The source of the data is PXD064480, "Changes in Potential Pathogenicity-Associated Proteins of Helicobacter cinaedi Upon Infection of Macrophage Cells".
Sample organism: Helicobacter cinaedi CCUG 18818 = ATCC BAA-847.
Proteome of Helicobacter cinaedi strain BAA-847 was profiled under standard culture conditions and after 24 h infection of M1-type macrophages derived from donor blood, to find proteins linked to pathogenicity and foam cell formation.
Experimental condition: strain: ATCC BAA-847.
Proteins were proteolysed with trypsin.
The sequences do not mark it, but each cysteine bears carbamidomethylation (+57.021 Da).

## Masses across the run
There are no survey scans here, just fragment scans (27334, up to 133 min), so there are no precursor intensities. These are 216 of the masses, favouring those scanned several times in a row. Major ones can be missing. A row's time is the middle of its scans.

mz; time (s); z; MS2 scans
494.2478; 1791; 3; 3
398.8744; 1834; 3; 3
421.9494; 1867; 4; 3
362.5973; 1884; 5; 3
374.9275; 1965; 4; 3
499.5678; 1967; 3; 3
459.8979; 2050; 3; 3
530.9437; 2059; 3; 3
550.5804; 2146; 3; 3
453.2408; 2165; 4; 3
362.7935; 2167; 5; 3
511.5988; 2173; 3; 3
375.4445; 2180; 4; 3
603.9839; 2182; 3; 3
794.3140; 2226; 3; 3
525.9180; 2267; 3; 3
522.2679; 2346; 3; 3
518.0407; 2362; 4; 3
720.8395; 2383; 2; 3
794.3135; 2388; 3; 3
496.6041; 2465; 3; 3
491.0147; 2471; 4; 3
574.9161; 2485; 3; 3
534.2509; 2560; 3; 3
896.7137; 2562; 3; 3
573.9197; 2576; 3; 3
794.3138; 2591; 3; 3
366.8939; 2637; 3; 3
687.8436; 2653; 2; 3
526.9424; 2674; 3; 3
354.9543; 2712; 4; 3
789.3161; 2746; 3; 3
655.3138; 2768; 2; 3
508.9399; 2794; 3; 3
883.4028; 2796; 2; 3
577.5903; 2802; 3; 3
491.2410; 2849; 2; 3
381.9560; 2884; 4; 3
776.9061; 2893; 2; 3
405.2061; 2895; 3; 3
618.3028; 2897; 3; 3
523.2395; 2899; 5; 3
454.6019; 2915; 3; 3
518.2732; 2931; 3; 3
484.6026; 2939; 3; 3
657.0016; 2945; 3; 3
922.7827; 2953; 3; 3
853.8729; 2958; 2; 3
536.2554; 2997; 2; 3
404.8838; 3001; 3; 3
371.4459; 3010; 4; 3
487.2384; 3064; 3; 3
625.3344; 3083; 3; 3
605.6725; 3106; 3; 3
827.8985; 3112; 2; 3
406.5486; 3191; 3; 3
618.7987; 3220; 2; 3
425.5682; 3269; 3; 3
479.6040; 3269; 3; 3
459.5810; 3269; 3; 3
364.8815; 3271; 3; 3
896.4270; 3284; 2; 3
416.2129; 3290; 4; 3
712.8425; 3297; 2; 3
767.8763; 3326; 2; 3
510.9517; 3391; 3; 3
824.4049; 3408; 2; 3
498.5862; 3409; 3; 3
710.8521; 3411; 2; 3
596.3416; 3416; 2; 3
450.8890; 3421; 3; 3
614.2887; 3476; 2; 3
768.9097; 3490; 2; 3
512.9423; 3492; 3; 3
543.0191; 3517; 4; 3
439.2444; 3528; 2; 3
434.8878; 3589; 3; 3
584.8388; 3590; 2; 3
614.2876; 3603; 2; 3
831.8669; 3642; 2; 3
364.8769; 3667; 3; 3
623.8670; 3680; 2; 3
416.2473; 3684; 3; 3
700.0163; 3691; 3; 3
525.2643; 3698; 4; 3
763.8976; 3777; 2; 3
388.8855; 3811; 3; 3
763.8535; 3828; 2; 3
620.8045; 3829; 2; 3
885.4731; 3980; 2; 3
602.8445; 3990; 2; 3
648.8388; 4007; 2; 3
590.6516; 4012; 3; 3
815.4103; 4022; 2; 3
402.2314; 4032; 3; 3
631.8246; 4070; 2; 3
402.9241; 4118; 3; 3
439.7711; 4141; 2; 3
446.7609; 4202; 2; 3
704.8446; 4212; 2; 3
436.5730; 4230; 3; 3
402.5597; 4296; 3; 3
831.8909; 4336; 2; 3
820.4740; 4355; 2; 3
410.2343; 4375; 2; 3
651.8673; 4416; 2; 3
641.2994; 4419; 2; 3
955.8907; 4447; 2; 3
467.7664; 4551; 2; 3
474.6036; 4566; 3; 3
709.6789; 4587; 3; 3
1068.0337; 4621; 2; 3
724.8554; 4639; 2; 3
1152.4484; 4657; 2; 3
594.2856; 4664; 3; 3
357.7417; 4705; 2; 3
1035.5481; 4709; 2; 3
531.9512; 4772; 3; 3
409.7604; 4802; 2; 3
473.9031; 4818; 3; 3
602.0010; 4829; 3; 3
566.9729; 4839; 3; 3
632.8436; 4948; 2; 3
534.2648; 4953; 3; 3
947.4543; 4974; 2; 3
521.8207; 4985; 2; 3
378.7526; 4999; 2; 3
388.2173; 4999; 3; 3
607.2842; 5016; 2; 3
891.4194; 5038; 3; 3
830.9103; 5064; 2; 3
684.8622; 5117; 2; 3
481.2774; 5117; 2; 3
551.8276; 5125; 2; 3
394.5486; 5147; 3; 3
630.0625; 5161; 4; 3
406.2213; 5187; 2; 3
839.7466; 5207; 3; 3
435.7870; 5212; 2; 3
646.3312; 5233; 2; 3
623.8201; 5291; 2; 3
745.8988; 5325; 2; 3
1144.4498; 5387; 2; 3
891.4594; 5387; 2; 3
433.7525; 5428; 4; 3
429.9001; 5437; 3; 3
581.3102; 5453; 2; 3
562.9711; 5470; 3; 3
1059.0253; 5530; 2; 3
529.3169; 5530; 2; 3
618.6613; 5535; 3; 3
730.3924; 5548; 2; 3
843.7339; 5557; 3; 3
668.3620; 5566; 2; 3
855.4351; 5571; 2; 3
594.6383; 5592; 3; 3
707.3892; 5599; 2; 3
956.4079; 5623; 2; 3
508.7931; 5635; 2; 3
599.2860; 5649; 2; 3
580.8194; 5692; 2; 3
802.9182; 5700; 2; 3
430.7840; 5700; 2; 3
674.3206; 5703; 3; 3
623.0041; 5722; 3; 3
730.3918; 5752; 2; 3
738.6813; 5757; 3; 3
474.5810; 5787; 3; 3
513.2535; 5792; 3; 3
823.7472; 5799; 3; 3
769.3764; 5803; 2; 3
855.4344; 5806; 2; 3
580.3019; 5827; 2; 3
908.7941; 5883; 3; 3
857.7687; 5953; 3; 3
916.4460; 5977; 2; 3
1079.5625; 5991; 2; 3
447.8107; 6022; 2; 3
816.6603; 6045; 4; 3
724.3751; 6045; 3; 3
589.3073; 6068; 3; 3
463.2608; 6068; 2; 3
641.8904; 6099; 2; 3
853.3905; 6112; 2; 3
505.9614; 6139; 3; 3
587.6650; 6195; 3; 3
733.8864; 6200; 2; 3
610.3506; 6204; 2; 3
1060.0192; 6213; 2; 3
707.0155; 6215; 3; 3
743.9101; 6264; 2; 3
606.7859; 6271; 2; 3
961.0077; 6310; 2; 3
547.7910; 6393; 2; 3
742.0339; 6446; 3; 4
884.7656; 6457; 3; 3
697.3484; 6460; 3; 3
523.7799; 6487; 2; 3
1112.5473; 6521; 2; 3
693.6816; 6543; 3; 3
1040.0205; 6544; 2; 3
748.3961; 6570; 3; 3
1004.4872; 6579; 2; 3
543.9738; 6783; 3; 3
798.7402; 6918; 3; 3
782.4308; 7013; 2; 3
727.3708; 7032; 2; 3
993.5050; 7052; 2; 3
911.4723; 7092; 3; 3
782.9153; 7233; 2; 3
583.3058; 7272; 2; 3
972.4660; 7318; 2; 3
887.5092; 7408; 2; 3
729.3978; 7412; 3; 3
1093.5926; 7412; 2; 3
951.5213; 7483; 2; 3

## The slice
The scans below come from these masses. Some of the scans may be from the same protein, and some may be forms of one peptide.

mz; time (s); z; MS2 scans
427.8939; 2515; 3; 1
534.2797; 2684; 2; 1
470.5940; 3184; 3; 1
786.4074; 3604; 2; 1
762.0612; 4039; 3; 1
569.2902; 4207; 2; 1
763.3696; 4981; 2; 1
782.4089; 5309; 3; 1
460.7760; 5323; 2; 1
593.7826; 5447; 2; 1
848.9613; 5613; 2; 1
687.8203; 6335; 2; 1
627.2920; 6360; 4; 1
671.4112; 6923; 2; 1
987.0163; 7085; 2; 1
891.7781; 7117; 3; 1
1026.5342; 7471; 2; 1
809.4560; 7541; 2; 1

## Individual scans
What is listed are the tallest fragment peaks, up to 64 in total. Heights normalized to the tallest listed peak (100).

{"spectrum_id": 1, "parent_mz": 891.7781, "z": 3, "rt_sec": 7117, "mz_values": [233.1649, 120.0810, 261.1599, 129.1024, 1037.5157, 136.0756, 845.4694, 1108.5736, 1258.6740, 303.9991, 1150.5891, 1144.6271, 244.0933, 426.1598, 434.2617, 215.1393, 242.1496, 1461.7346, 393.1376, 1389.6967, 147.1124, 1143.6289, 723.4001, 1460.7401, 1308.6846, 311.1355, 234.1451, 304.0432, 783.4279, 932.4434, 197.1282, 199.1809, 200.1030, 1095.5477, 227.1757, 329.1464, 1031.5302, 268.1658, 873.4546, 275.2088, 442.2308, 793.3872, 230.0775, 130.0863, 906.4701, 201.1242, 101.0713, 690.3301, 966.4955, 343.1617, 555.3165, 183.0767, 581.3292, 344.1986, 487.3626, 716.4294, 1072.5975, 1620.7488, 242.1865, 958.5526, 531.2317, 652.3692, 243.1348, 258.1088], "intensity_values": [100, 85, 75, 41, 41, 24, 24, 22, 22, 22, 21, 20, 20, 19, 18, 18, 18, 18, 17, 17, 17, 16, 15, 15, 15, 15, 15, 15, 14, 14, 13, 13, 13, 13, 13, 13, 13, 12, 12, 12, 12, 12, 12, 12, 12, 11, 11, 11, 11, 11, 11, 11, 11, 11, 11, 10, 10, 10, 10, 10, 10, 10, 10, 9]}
Annotated peaks: 147.1124 y1+ +K; 275.2088 y2+ +K; 487.3626 y4+ +VL; 716.4294 y6+ +ND; 845.4694 y7+ +E; 958.5526 y8+ +I; 1072.5975 y9+ +N; 1143.6289 y10+ +A; 1258.6740 y11+ +D; 1389.6967 y12+ +M; 1460.7401 y13+ +A; 1620.7488 y14+ +C; 261.1599 b2+ +FL; 129.1024 y1-H2O+; 130.0863 y1-NH3+; 233.1649 a2+; 329.1464 internal-NDV; 343.1617 internal-NDL; 393.1376 internal-YND; 442.2308 internal-NDVL; 120.0810 imm(F); 136.0756 imm(Y); 1144.6271 y10+ iso1; 1461.7346 y13+ iso1
Candidate: FLLTAYNDLCAMDANIENDVLKK isolated at M+2 (0.98)

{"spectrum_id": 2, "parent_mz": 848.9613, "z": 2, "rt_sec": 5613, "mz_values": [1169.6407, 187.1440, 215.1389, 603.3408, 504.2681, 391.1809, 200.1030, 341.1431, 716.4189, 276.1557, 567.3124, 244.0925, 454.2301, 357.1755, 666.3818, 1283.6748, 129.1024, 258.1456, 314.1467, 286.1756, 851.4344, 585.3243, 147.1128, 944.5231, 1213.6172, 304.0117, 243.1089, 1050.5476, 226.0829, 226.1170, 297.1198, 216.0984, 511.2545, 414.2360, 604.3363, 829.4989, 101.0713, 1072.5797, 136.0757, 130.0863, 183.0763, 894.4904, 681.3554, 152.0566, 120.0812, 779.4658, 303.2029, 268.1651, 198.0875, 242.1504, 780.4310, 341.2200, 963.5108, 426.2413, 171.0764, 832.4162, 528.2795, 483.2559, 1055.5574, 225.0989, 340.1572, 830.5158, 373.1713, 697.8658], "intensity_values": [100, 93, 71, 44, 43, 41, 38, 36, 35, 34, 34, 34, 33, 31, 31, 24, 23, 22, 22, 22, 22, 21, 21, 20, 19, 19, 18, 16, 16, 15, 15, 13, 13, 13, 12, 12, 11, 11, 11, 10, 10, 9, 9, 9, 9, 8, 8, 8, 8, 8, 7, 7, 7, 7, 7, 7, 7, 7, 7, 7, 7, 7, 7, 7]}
Annotated peaks: 147.1128 y1+ +K; 276.1557 y2+ +E; 391.1809 y3+ +D; 504.2681 y4+ +I; 603.3408 y5+ +V; 716.4189 y6+ +I; 829.4989 y7+ +I; 944.5231 y8+ +D; 1072.5797 y9+ +Q; 1169.6407 y10+ +P; 585.3243 y10++; 1283.6748 y11+ +N; 215.1389 b2+ +TL; 286.1756 b3+ +A; 414.2360 b4+ +Q; 528.2795 b5+ +N; 129.1024 y1-H2O+; 130.0863 y1-NH3+; 258.1456 y2-H2O+; 373.1713 y3-H2O+; 1055.5574 y9-NH3+; 697.8658 y12-NH3++; 268.1651 b3-H2O+; 511.2545 b5-NH3+; 187.1440 a2+; 200.1030 internal-AQ; 216.0984 internal-QD-CO; 226.1170 internal-PQ; 243.1089 internal-QN; 244.0925 internal-QD; 314.1467 internal-AQN; 341.1431 internal-PQD; 357.1755 internal-QDI; 454.2301 internal-PQDI; 567.3124 internal-PQDII; 666.3818 internal-PQDIIV; 101.0713 imm(Q)
Candidate: TLAQNPQDIIVIDEK (0.99)

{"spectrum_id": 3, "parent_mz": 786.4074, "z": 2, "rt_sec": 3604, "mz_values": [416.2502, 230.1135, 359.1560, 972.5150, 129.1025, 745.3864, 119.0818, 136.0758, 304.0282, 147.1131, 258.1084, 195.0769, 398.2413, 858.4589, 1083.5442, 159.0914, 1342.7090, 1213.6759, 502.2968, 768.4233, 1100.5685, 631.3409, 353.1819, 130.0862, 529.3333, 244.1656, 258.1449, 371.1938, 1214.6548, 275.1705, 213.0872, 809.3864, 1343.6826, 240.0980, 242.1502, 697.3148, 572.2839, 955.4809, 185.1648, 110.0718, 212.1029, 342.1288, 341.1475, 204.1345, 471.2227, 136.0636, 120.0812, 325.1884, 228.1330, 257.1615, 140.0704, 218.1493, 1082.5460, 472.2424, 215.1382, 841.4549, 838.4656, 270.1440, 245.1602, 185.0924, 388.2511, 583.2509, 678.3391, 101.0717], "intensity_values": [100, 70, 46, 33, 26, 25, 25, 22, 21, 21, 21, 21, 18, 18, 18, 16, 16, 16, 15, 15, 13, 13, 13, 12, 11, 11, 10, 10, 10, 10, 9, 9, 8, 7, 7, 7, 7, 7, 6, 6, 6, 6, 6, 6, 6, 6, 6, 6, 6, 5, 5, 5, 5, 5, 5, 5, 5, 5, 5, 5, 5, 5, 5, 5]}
Annotated peaks: 147.1131 y1+ +K; 275.1705 y2+ +Q; 388.2511 y3+ +L; 502.2968 y4+ +N; 631.3409 y5+ +E; 745.3864 y6+ +N; 858.4589 y7+ +L; 972.5150 y8+ +N; 1100.5685 y9+ +Q; 1213.6759 y10+ +L; 1342.7090 y11+ +E; 230.1135 b2+ +TQ; 359.1560 b3+ +E; 472.2424 b4+ +L; 129.1025 y1-H2O+; 130.0862 y1-NH3+; 257.1615 y2-H2O+; 258.1449 y2-NH3+; 841.4549 y7-NH3+; 955.4809 y8-NH3+; 1082.5460 y9-H2O+; 1083.5442 y9-NH3+; 212.1029 b2-H2O+; 213.0872 b2-NH3+; 341.1475 b3-H2O+; 342.1288 b3-NH3+; 697.3148 b6-NH3+; 228.1330 internal-NL; 240.0980 internal-QE-H2O; 242.1502 internal-LQ; 258.1084 internal-QE; 353.1819 internal-QEL-H2O; 371.1938 internal-QEL; 471.2227 internal-NLNE; 101.0717 imm(Q)
Candidate: TQELQNLNENLQK (0.99)

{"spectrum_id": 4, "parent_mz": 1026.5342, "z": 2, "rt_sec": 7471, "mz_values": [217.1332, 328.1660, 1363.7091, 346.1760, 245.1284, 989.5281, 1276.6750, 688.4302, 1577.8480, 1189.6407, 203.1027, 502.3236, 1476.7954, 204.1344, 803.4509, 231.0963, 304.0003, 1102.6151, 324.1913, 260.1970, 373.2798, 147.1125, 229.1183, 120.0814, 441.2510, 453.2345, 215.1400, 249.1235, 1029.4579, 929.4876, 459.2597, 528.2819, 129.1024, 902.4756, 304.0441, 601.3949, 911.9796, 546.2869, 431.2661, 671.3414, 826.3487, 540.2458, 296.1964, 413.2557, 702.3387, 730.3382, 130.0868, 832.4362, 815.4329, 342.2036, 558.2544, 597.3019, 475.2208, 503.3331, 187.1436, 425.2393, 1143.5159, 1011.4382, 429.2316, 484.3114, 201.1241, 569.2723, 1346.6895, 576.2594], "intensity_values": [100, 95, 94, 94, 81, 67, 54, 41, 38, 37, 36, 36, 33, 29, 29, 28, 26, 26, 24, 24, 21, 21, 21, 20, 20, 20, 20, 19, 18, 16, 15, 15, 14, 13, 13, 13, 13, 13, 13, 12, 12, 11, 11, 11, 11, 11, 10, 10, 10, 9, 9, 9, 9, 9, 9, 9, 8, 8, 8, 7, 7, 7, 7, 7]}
Annotated peaks: 147.1125 y1+ +K; 260.1970 y2+ +L; 373.2798 y3+ +L; 502.3236 y4+ +E; 601.3949 y5+ +V; 688.4302 y6+ +S; 803.4509 y7+ +D; 989.5281 y8+ +W; 1102.6151 y9+ +I; 1189.6407 y10+ +S; 1276.6750 y11+ +S; 1363.7091 y12+ +S; 1476.7954 y13+ +L; 1577.8480 y14+ +T; 231.0963 b2+ +TE; 475.2208 b4+ +PF; 576.2594 b5+ +T; 129.1024 y1-H2O+; 130.0868 y1-NH3+; 484.3114 y4-H2O+; 1346.6895 y12-NH3+; 902.4756 y16-H2O++; 558.2544 b5-H2O+; 671.3414 b6-H2O+; 203.1027 a2+; 187.1436 internal-TL-CO; 201.1241 internal-LS; 215.1400 internal-TL; 217.1332 internal-PF-CO; 229.1183 internal-VE; 245.1284 internal-PF; 249.1235 internal-FT; 324.1913 internal-VEL-H2O; 328.1660 internal-PFT-H2O; 342.2036 internal-VEL; 346.1760 internal-PFT; 429.2316 internal-SVEL; 459.2597 internal-PFTL; 120.0814 imm(F)
Candidate: TEPFTLSSSIWDSVELLK (0.99)

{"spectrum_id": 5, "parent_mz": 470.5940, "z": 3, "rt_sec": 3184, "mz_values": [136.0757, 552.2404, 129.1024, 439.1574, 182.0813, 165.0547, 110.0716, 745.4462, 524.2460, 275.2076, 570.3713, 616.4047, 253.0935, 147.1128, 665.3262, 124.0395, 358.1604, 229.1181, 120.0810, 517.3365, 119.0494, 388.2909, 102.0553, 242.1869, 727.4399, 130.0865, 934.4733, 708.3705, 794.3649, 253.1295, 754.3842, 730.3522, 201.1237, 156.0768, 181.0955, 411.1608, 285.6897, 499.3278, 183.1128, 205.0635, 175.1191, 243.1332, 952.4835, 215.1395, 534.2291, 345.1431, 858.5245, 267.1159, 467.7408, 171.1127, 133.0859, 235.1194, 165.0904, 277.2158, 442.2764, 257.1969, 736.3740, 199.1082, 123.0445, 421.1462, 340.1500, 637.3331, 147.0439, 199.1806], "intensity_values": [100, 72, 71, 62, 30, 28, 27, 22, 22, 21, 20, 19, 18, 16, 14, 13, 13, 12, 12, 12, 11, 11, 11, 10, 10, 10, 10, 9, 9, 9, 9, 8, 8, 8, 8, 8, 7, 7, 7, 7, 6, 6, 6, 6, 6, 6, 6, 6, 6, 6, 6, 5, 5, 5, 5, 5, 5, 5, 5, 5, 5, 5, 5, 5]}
Annotated peaks: -
Candidate: unknown

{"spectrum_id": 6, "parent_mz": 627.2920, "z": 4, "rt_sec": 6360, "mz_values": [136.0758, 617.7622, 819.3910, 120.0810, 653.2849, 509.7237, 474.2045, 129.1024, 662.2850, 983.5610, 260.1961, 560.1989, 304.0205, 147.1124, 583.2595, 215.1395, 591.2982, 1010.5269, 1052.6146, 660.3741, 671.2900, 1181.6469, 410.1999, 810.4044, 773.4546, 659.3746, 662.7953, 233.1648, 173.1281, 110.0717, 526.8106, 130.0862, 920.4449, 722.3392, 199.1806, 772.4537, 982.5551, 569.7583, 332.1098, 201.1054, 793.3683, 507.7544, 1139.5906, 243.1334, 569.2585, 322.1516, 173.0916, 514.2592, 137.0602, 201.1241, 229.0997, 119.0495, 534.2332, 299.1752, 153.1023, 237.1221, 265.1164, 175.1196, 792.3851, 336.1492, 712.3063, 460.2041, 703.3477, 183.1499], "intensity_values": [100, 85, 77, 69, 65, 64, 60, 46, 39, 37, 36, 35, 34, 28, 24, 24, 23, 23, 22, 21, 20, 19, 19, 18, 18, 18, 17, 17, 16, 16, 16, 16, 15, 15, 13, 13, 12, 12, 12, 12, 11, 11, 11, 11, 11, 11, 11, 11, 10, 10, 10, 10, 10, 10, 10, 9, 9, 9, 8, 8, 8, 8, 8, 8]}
Annotated peaks: 147.1124 y1+ +K; 260.1961 y2+ +I; 591.2982 y5+ +TDD; 722.3392 y6+ +M; 819.3910 y7+ +P; 410.1999 y7++; 920.4449 y8+ +T; 534.2332 b4+; 671.2900 b5+ +H; 336.1492 b5++; 474.2045 b7++ +FE; 509.7237 b8++ +A; 583.2595 b9++ +F; 662.2850 b11++ +SA; 129.1024 y1-H2O+; 130.0862 y1-NH3+; 653.2849 b5-H2O+; 617.7622 b10-H2O++; 201.1054 internal-PM-CO; 229.0997 internal-PM; 237.1221 internal-YT-CO; 265.1164 internal-YT; 332.1098 internal-TDD; 560.1989 internal-PMTDD; 110.0717 imm(H); 120.0810 imm(F); 136.0758 imm(Y)
Candidate: FRDDHFEAFSAVYTPMTDDIK isolated at M+1 (0.99)

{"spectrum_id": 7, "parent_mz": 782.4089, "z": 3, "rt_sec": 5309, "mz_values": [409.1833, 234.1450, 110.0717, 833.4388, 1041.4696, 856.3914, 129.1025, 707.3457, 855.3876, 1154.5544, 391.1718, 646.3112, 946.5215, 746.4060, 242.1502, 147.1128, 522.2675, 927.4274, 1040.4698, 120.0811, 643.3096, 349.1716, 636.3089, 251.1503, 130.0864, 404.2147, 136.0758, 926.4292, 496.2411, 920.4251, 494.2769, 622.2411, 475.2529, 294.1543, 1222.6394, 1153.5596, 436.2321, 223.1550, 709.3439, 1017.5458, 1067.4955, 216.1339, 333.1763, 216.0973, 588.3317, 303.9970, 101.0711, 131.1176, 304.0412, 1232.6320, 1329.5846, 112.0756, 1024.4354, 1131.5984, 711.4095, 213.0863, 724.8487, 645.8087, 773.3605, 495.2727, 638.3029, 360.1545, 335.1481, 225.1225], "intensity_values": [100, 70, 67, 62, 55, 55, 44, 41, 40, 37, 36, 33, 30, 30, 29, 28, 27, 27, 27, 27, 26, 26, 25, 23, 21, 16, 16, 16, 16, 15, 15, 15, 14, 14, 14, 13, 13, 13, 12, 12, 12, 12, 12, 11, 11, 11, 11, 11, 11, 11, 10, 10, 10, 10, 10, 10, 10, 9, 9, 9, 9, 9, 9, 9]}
Annotated peaks: 147.1128 y1+ +K; 333.1763 y3+ +GE; 404.2147 y4+ +A; 475.2529 y5+ +A; 588.3317 y6+ +L; 746.4060 y8+ +GT; 833.4388 y9+ +S; 946.5215 y10+ +L; 1017.5458 y11+ +A; 1131.5984 y12+ +N; 1232.6320 y13+ +T; 242.1502 b2+ +IQ; 129.1025 y1-H2O+; 130.0864 y1-NH3+; 225.1225 b2-NH3+; 101.0711 imm(Q)
Candidate: IQSSLANAQAQTNALSGTLAAGEK isolated at M+1 (0.98)

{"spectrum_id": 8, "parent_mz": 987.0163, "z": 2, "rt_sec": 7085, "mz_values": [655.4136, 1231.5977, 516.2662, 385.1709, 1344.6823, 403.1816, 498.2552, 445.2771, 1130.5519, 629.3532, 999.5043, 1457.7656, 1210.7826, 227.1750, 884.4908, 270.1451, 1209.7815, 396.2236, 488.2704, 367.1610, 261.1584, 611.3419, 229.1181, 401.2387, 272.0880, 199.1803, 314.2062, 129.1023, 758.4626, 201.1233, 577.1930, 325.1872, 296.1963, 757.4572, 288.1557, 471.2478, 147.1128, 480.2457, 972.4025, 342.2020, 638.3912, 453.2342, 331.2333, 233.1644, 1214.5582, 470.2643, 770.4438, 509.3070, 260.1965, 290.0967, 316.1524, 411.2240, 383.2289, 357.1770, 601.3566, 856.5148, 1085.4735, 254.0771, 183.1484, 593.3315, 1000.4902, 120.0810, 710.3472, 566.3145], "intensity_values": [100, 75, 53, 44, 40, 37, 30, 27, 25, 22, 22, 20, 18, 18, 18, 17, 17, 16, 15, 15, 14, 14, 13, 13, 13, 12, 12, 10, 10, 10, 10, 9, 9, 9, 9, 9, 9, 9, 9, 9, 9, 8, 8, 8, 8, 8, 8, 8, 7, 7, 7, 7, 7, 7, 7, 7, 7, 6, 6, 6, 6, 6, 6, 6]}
Annotated peaks: 147.1128 y1+ +K; 260.1965 y2+ +L; 331.2333 y3+ +A; 445.2771 y4+ +N; 655.4136 y6+ +PI; 770.4438 y7+ +D; 884.4908 y8+ +N; 999.5043 y9+ +D; 1130.5519 y10+ +M; 1231.5977 y11+ +T; 1344.6823 y12+ +I; 1457.7656 y13+ +L; 229.1181 b2+ +ID; 316.1524 b3+ +S; 403.1816 b4+ +S; 516.2662 b5+ +L; 629.3532 b6+ +L; 129.1023 y1-H2O+; 314.2062 y3-NH3+; 638.3912 y6-NH3+; 385.1709 b4-H2O+; 498.2552 b5-H2O+; 611.3419 b6-H2O+; 201.1233 a2+; 288.1557 a3+; 488.2704 a5+; 601.3566 a6+; 199.1803 internal-LL-CO; 227.1750 internal-LL; 272.0880 internal-DSS-H2O; 290.0967 internal-DSS; 325.1872 internal-PIN; 396.2236 internal-PINA; 401.2387 internal-SSLL; 509.3070 internal-PINAL
Candidate: IDSSLLITMDNDPINALK (0.99)

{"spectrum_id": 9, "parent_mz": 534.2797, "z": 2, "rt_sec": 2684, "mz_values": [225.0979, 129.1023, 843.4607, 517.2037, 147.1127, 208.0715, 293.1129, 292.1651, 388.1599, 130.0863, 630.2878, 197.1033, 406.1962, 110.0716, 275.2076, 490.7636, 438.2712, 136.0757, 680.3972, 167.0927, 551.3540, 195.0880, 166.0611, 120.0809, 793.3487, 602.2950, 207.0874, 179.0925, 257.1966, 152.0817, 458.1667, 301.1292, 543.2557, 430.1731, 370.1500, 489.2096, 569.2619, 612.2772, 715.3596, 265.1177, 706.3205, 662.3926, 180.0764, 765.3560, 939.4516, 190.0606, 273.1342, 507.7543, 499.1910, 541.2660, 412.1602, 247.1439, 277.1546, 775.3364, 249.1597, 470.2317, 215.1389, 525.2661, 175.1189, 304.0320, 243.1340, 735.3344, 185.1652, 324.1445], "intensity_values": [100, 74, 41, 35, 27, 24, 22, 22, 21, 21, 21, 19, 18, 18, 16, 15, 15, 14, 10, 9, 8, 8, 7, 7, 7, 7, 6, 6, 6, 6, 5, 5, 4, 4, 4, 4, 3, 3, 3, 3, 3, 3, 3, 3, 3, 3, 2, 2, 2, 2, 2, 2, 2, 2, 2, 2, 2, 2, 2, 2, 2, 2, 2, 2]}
Annotated peaks: 147.1127 y1+ +K; 275.2076 y2+ +K; 293.1129 b2+ +EY; 406.1962 b3+ +L; 793.3487 b6+ +SYH; 129.1023 y1-H2O+; 130.0863 y1-NH3+; 257.1966 y2-H2O+; 775.3364 b6-H2O+; 265.1177 a2+; 765.3560 a6+; 370.1500 internal-SYH-H2O; 388.1599 internal-SYH; 110.0716 imm(H); 136.0757 imm(Y)
Candidate: EYLSYHKK (0.25); else EYLSHYKK (0.10); else another sequence or form (0.65)
Two adjacent residues could be the other way round.

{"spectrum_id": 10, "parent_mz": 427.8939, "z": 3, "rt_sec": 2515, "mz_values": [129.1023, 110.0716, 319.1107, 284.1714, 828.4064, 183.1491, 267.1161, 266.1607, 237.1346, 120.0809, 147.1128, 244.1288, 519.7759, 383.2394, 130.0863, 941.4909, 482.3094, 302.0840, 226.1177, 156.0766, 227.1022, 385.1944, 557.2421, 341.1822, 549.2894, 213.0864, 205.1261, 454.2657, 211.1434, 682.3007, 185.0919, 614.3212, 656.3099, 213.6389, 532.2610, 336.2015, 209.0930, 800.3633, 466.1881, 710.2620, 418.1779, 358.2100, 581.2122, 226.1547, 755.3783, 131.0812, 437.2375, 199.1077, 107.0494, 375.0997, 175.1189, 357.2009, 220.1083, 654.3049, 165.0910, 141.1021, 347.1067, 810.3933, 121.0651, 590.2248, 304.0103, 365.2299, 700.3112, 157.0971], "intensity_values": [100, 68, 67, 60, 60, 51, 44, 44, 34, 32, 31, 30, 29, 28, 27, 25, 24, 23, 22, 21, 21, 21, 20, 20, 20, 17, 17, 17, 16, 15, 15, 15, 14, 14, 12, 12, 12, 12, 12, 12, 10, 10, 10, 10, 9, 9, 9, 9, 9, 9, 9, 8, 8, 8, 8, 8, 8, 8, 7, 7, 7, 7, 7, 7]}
Annotated peaks: -
Candidate: no reliable match

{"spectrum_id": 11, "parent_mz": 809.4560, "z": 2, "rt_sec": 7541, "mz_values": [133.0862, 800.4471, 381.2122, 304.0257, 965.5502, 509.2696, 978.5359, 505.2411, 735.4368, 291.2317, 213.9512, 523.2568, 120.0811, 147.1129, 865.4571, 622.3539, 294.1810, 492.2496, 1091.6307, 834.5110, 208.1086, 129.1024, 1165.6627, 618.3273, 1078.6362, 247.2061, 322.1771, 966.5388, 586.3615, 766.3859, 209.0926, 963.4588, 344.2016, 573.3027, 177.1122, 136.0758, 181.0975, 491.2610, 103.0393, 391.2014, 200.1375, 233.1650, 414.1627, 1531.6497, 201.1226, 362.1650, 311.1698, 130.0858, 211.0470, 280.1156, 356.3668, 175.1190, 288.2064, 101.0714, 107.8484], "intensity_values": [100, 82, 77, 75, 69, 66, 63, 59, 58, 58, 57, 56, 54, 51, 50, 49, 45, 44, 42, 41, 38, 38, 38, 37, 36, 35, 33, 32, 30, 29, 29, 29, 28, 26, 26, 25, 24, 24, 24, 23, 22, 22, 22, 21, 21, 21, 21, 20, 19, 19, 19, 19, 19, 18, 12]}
Annotated peaks: 147.1129 y1+ +K; 294.1810 y2+ +F; 381.2122 y3+ +S; 509.2696 y4+ +Q; 622.3539 y5+ +I; 735.4368 y6+ +L; 834.5110 y7+ +V; 965.5502 y8+ +M; 1078.6362 y9+ +L; 1165.6627 y10+ +S; 129.1024 y1-H2O+; 130.0858 y1-NH3+; 491.2610 y4-H2O+; 492.2496 y4-NH3+; 208.1086 b2-H2O+; 209.0926 b2-NH3+; 322.1771 b3-NH3+; 523.2568 b5-NH3+; 766.3859 b7-H2O+; 865.4571 b8-H2O+; 978.5359 b9-H2O+; 1091.6307 b10-H2O+; 101.0714 a1+; 800.4471 parent-H2O++; 201.1226 internal-SL; 344.2016 internal-LMV; 120.0811 imm(F)
Candidate: QPLNSLMVLIQSFK (0.99)

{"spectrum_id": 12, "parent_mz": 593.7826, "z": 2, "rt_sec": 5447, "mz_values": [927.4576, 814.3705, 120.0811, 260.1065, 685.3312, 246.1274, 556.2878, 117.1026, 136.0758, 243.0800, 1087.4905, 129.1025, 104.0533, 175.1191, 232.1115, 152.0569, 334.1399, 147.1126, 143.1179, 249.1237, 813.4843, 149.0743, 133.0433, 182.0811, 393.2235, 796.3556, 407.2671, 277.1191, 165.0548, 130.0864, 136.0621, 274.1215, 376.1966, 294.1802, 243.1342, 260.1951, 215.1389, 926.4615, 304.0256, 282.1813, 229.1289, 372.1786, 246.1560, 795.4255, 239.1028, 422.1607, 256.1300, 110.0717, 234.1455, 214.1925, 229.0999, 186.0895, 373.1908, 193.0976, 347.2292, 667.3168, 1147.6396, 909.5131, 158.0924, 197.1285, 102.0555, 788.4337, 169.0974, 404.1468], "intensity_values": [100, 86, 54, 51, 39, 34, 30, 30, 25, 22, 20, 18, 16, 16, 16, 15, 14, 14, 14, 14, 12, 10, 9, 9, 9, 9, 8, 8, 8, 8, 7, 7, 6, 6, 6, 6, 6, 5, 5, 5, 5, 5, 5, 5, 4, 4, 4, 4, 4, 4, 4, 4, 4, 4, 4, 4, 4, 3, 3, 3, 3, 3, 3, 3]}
Annotated peaks: 175.1191 y1+ +R; 246.1560 y2+ +A; 393.2235 y3+ +F; 556.2878 y4+ +Y; 685.3312 y5+ +E; 814.3705 y6+ +E; 927.4576 y7+ +I; 1087.4905 y8+ +C; 260.1065 b2+ +VC; 373.1908 b3+ +I; 158.0924 y1-NH3+; 229.1289 y2-NH3+; 376.1966 y3-NH3+; 667.3168 y5-H2O+; 796.3556 y6-H2O+; 232.1115 a2+; 215.1389 internal-IE-CO; 243.1342 internal-IE; 246.1274 internal-CI-CO; 274.1215 internal-CI; 372.1786 internal-IEE; 102.0555 imm(E); 120.0811 imm(F); 133.0433 imm(C(cam)); 136.0758 imm(Y)
Candidate: VCIEEYFAR (0.99)

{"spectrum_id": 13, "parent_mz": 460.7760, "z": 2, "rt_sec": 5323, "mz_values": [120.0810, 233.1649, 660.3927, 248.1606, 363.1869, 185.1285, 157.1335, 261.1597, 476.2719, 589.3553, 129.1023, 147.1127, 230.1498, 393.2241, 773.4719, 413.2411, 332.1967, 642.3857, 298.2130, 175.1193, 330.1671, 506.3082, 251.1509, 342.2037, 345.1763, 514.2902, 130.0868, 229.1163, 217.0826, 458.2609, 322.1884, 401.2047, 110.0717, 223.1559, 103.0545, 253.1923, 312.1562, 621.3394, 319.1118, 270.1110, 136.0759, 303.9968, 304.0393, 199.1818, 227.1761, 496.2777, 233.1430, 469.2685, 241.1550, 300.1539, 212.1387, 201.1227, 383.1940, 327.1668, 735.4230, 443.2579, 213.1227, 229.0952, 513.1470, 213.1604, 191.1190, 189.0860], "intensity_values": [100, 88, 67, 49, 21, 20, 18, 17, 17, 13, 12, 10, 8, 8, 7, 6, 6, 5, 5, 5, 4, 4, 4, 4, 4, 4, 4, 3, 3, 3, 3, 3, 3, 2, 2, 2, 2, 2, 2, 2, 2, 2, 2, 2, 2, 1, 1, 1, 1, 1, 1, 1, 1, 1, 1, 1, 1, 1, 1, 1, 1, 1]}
Annotated peaks: 147.1127 y1+ +K; 248.1606 y2+ +T; 363.1869 y3+ +D; 476.2719 y4+ +L; 589.3553 y5+ +L; 660.3927 y6+ +A; 773.4719 y7+ +I; 261.1597 b2+ +FI; 332.1967 b3+ +A; 129.1023 y1-H2O+; 130.0868 y1-NH3+; 230.1498 y2-H2O+; 345.1763 y3-H2O+; 458.2609 y4-H2O+; 642.3857 y6-H2O+; 322.1884 y6-NH3++; 233.1649 a2+; 157.1335 internal-IA-CO; 185.1285 internal-IA; 189.0860 internal-DT-CO; 199.1818 internal-LL-CO; 201.1227 internal-LD-CO; 217.0826 internal-DT; 227.1761 internal-LL; 229.1163 internal-LD; 298.2130 internal-IAL; 312.1562 internal-LDT-H2O; 330.1671 internal-LDT; 342.2037 internal-LLD; 413.2411 internal-ALLD; 120.0810 imm(F)
Candidate: FIALLDTK (0.99)

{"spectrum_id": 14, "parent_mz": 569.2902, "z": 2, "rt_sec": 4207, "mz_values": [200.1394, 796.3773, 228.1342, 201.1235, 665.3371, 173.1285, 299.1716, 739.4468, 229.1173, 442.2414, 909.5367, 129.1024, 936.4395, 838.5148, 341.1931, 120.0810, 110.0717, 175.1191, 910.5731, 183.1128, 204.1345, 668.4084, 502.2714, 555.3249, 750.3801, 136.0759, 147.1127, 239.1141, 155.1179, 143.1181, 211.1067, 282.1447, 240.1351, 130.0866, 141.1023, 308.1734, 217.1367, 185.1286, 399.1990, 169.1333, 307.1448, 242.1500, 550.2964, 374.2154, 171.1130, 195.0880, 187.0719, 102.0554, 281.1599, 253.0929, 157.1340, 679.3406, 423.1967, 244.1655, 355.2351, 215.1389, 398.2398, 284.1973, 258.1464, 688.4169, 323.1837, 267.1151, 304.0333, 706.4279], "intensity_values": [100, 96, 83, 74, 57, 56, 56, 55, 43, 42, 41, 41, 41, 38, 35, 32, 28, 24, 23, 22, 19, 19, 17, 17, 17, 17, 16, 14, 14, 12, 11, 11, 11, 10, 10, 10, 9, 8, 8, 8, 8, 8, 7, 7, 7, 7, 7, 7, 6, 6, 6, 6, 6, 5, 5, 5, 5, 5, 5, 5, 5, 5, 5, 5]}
Annotated peaks: 175.1191 y1+ +R; 374.2154 y3+ +QA; 502.2714 y4+ +Q; 665.3371 y5+ +Y; 796.3773 y6+ +M; 229.1173 b2+ +DL; 211.1067 b2-H2O+; 201.1235 a2+; 136.0759 imm(Y)
Candidate: DLIMYQQAR (0.99)
Likely interfering peptide: NLAVALITHGK/2 at m/z 568.84, with 147.1127 y1+; 204.1345 y2+; 228.1342 b2+; 299.1716 b3+; 341.1931 y3+; 398.2398 b4+; 442.2414 y4+; 555.3249 y5+; 668.4084 y6+; 739.4468 y7+; 838.5148 y8+

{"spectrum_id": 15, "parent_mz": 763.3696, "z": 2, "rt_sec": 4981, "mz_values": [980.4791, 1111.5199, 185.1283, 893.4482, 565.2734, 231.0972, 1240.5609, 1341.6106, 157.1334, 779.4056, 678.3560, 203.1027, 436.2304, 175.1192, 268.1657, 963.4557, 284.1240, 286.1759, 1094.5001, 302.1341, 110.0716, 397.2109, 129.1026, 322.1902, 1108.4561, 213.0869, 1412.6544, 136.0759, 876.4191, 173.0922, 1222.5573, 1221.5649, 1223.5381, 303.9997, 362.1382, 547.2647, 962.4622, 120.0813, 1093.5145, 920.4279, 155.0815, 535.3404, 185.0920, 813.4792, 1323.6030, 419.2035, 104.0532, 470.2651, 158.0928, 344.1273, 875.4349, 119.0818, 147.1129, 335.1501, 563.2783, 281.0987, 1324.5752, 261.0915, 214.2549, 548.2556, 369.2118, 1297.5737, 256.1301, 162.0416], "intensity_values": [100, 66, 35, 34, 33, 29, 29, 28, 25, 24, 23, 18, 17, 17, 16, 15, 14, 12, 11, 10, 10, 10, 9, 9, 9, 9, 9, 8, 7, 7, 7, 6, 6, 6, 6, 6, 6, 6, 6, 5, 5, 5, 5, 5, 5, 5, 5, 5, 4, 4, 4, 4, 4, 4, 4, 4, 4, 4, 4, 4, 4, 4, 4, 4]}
Annotated peaks: 175.1192 y1+ +R; 322.1902 y2+ +F; 436.2304 y3+ +N; 565.2734 y4+ +E; 678.3560 y5+ +I; 779.4056 y6+ +T; 893.4482 y7+ +N; 980.4791 y8+ +S; 1111.5199 y9+ +M; 1240.5609 y10+ +E; 1341.6106 y11+ +T; 1412.6544 y12+ +A; 185.1283 b2+ +IA; 286.1759 b3+ +T; 158.0928 y1-NH3+; 419.2035 y3-NH3+; 547.2647 y4-H2O+; 875.4349 y7-H2O+; 876.4191 y7-NH3+; 962.4622 y8-H2O+; 963.4557 y8-NH3+; 1093.5145 y9-H2O+; 1094.5001 y9-NH3+; 1222.5573 y10-H2O+; 1223.5381 y10-NH3+; 1323.6030 y11-H2O+; 1324.5752 y11-NH3+; 268.1657 b3-H2O+; 397.2109 b4-H2O+; 157.1334 a2+; 155.0815 internal-AT-H2O; 173.0922 internal-AT; 203.1027 internal-TE-CO; 213.0869 internal-TE-H2O; 231.0972 internal-TE; 261.0915 internal-EM; 284.1240 internal-ATE-H2O; 302.1341 internal-ATE; 344.1273 internal-TEM-H2O; 362.1382 internal-TEM; 104.0532 imm(M); 120.0813 imm(F)
Candidate: IATEMSNTIENFR (0.99)

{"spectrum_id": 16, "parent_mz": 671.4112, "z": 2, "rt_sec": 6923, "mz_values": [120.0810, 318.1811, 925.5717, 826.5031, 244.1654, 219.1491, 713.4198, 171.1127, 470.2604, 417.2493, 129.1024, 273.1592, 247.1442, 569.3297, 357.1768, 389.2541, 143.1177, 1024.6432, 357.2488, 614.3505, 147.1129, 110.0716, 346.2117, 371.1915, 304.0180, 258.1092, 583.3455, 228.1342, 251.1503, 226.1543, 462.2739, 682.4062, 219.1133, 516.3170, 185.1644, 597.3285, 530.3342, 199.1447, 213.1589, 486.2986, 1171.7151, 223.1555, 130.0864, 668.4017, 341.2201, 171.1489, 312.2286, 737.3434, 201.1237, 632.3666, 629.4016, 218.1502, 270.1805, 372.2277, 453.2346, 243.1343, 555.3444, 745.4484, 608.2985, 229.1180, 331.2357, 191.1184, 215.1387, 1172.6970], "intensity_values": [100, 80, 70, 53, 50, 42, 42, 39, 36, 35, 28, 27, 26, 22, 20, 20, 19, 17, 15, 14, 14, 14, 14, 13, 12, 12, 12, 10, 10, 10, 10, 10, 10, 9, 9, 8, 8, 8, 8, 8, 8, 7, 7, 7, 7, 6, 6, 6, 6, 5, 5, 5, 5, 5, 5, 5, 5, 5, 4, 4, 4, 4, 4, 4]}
Annotated peaks: 147.1129 y1+ +K; 244.1654 y2+ +P; 357.2488 y3+ +L; 614.3505 y5+ +QE; 713.4198 y6+ +V; 826.5031 y7+ +I; 925.5717 y8+ +V; 1024.6432 y9+ +V; 1171.7151 y10+ +F; 171.1127 b2+ +VA; 318.1811 b3+ +F; 417.2493 b4+ +V; 516.3170 b5+ +V; 629.4016 b6+ +I; 129.1024 y1-H2O+; 130.0864 y1-NH3+; 226.1543 y2-H2O+; 597.3285 y5-NH3+; 143.1177 a2+; 389.2541 a4+; 171.1489 internal-VV-CO; 185.1644 internal-VI-CO; 191.1184 internal-AF-CO; 199.1447 internal-VV; 213.1589 internal-VI; 215.1387 internal-EL-CO; 219.1133 internal-AF; 219.1491 internal-FV-CO; 228.1342 internal-VQ; 243.1343 internal-EL; 247.1442 internal-FV; 258.1092 internal-QE; 312.2286 internal-VVI; 341.2201 internal-IVQ; 346.2117 internal-FVV; 357.1768 internal-VQE; 371.1915 internal-QEL; 470.2604 internal-IVQE; 120.0810 imm(F)
Candidate: VAFVVIVQELPK (0.99)

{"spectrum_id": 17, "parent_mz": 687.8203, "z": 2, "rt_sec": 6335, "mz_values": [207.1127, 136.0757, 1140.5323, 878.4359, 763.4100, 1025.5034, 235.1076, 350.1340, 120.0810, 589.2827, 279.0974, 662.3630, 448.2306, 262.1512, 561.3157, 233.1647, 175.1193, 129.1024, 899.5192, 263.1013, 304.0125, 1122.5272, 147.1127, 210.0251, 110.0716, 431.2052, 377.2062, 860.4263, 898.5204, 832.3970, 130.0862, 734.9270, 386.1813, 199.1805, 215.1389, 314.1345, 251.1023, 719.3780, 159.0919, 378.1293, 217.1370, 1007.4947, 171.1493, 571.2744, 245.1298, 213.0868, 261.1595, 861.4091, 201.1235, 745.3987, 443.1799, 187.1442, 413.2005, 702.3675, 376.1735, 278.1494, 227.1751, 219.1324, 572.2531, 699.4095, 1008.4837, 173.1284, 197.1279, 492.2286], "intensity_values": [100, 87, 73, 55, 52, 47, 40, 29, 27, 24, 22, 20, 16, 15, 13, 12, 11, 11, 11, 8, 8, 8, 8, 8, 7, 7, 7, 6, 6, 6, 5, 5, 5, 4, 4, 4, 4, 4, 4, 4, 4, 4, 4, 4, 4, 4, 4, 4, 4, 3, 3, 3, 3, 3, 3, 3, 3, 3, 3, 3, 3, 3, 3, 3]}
Annotated peaks: 175.1193 y1+ +R; 262.1512 y2+ +S; 448.2306 y3+ +W; 561.3157 y4+ +L; 662.3630 y5+ +T; 763.4100 y6+ +T; 878.4359 y7+ +D; 1025.5034 y8+ +F; 1140.5323 y9+ +D; 235.1076 b2+ +AY; 350.1340 b3+ +D; 431.2052 y3-NH3+; 745.3987 y6-H2O+; 860.4263 y7-H2O+; 861.4091 y7-NH3+; 1007.4947 y8-H2O+; 1008.4837 y8-NH3+; 1122.5272 y9-H2O+; 207.1127 a2+; 187.1442 internal-TL-CO; 197.1279 internal-TL-H2O; 215.1389 internal-TL; 251.1023 internal-YD-CO; 263.1013 internal-DF; 279.0974 internal-YD; 378.1293 internal-DFD; 120.0810 imm(F); 136.0757 imm(Y); 159.0919 imm(W)
Candidate: AYDFDTTLWSR (0.99)

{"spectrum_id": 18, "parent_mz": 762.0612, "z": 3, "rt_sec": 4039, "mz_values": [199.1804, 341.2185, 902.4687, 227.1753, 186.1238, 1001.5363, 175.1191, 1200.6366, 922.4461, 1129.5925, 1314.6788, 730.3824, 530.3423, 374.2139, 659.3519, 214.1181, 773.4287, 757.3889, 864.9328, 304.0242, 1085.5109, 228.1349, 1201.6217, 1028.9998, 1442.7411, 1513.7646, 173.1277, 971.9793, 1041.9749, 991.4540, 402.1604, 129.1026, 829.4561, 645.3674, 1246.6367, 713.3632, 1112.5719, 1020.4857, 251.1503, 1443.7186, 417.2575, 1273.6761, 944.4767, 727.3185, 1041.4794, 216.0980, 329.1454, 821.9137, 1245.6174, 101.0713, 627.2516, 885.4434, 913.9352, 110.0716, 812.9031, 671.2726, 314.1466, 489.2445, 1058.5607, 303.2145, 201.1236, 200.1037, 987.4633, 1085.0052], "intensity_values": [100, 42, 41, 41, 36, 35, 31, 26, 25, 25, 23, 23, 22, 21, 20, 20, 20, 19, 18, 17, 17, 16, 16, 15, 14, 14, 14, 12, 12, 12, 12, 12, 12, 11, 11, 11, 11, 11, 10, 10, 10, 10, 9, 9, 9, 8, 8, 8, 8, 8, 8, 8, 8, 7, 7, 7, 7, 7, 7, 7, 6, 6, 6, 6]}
Annotated peaks: 175.1191 y1+ +R; 303.2145 y2+ +K; 417.2575 y3+ +N; 530.3423 y4+ +L; 645.3674 y5+ +D; 773.4287 y6+ +Q; 902.4687 y7+ +E; 1001.5363 y8+ +V; 1129.5925 y9+ +Q; 1200.6366 y10+ +A; 1314.6788 y11+ +N; 1442.7411 y12+ +Q; 1513.7646 y13+ +A; 757.3889 y13++; 864.9328 y15++ +SQ; 922.4461 y16++ +D; 971.9793 y17++ +V; 1028.9998 y18++ +N; 227.1753 b2+ +II; 341.2185 b3+ +N; 885.4434 y7-NH3+; 1112.5719 y9-NH3+; 713.3632 y12-NH3++; 812.9031 y14-NH3++; 913.9352 y16-NH3++; 1020.4857 y18-NH3++; 199.1804 a2+; 186.1238 internal-NV-CO; 200.1037 internal-QA; 214.1181 internal-NV; 216.0980 internal-SQ; 228.1349 internal-IN; 314.1466 internal-AQN; 329.1454 internal-NVD; 402.1604 internal-DSQA; 101.0713 imm(Q)
Candidate: IINVDSQAQNAQVEQDLNKR isolated at M+1 (0.99)

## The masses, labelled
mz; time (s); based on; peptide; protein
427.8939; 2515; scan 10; unlabelled; -
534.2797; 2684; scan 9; EYLSYHKK (only a guess); Response regulatory domain-containing protein (A0AAI8QGD2), if the peptide is right
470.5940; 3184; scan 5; unlabelled; -
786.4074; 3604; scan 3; TQELQNLNENLQK; histidine kinase (A0AAI8QGW8)
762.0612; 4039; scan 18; IINVDSQAQNAQVEQDLNKR isolated at M+1; Response regulatory domain-containing protein (A0AAI8QGD2)
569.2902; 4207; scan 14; DLIMYQQAR; histidine kinase (A0AAI8QGW8)
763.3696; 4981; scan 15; IATEMSNTIENFR; histidine kinase (A0AAI8QGW8)
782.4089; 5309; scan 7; IQSSLANAQAQTNALSGTLAAGEK isolated at M+1; Response regulatory domain-containing protein (A0AAI8QGD2)
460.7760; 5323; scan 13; FIALLDTK; Response regulatory domain-containing protein (A0AAI8QGD2)
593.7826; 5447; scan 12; VCIEEYFAR; Response regulatory domain-containing protein (A0AAI8QGD2)
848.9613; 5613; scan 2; TLAQNPQDIIVIDEK; Response regulatory domain-containing protein (A0AAI8QGD2)
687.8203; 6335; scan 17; AYDFDTTLWSR; Response regulatory domain-containing protein (A0AAI8QGD2)
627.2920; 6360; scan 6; FRDDHFEAFSAVYTPMTDDIK isolated at M+1; Response regulatory domain-containing protein (A0AAI8QGD2)
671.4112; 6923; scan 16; VAFVVIVQELPK; Response regulatory domain-containing protein (A0AAI8QGD2)
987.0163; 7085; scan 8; IDSSLLITMDNDPINALK; Response regulatory domain-containing protein (A0AAI8QGD2)
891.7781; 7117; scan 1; FLLTAYNDLCAMDANIENDVLKK isolated at M+2; Response regulatory domain-containing protein (A0AAI8QGD2)
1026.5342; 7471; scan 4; TEPFTLSSSIWDSVELLK; histidine kinase (A0AAI8QGW8)
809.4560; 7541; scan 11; QPLNSLMVLIQSFK; histidine kinase (A0AAI8QGW8)

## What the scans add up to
- Scans 1, 2, 6, 7, 8, 12, 13, 16, 17 and 18: 10 peptides of Response regulatory domain-containing protein (HCBAA847_0372, A0AAI8QGD2). These scans cover residues 6-25, 79-87, 113-135, 183-206, 257-277, 280-298, 378-410 and 433-444 of its 475 residues. Scan 9 may belong here too.
- Scans 3, 4, 11, 14 and 15: 5 peptides of histidine kinase (HCBAA847_1160, A0AAI8QGW8). These scans cover residues 214-226, 239-247, 264-277, 300-312 and 321-338 of its 500 residues.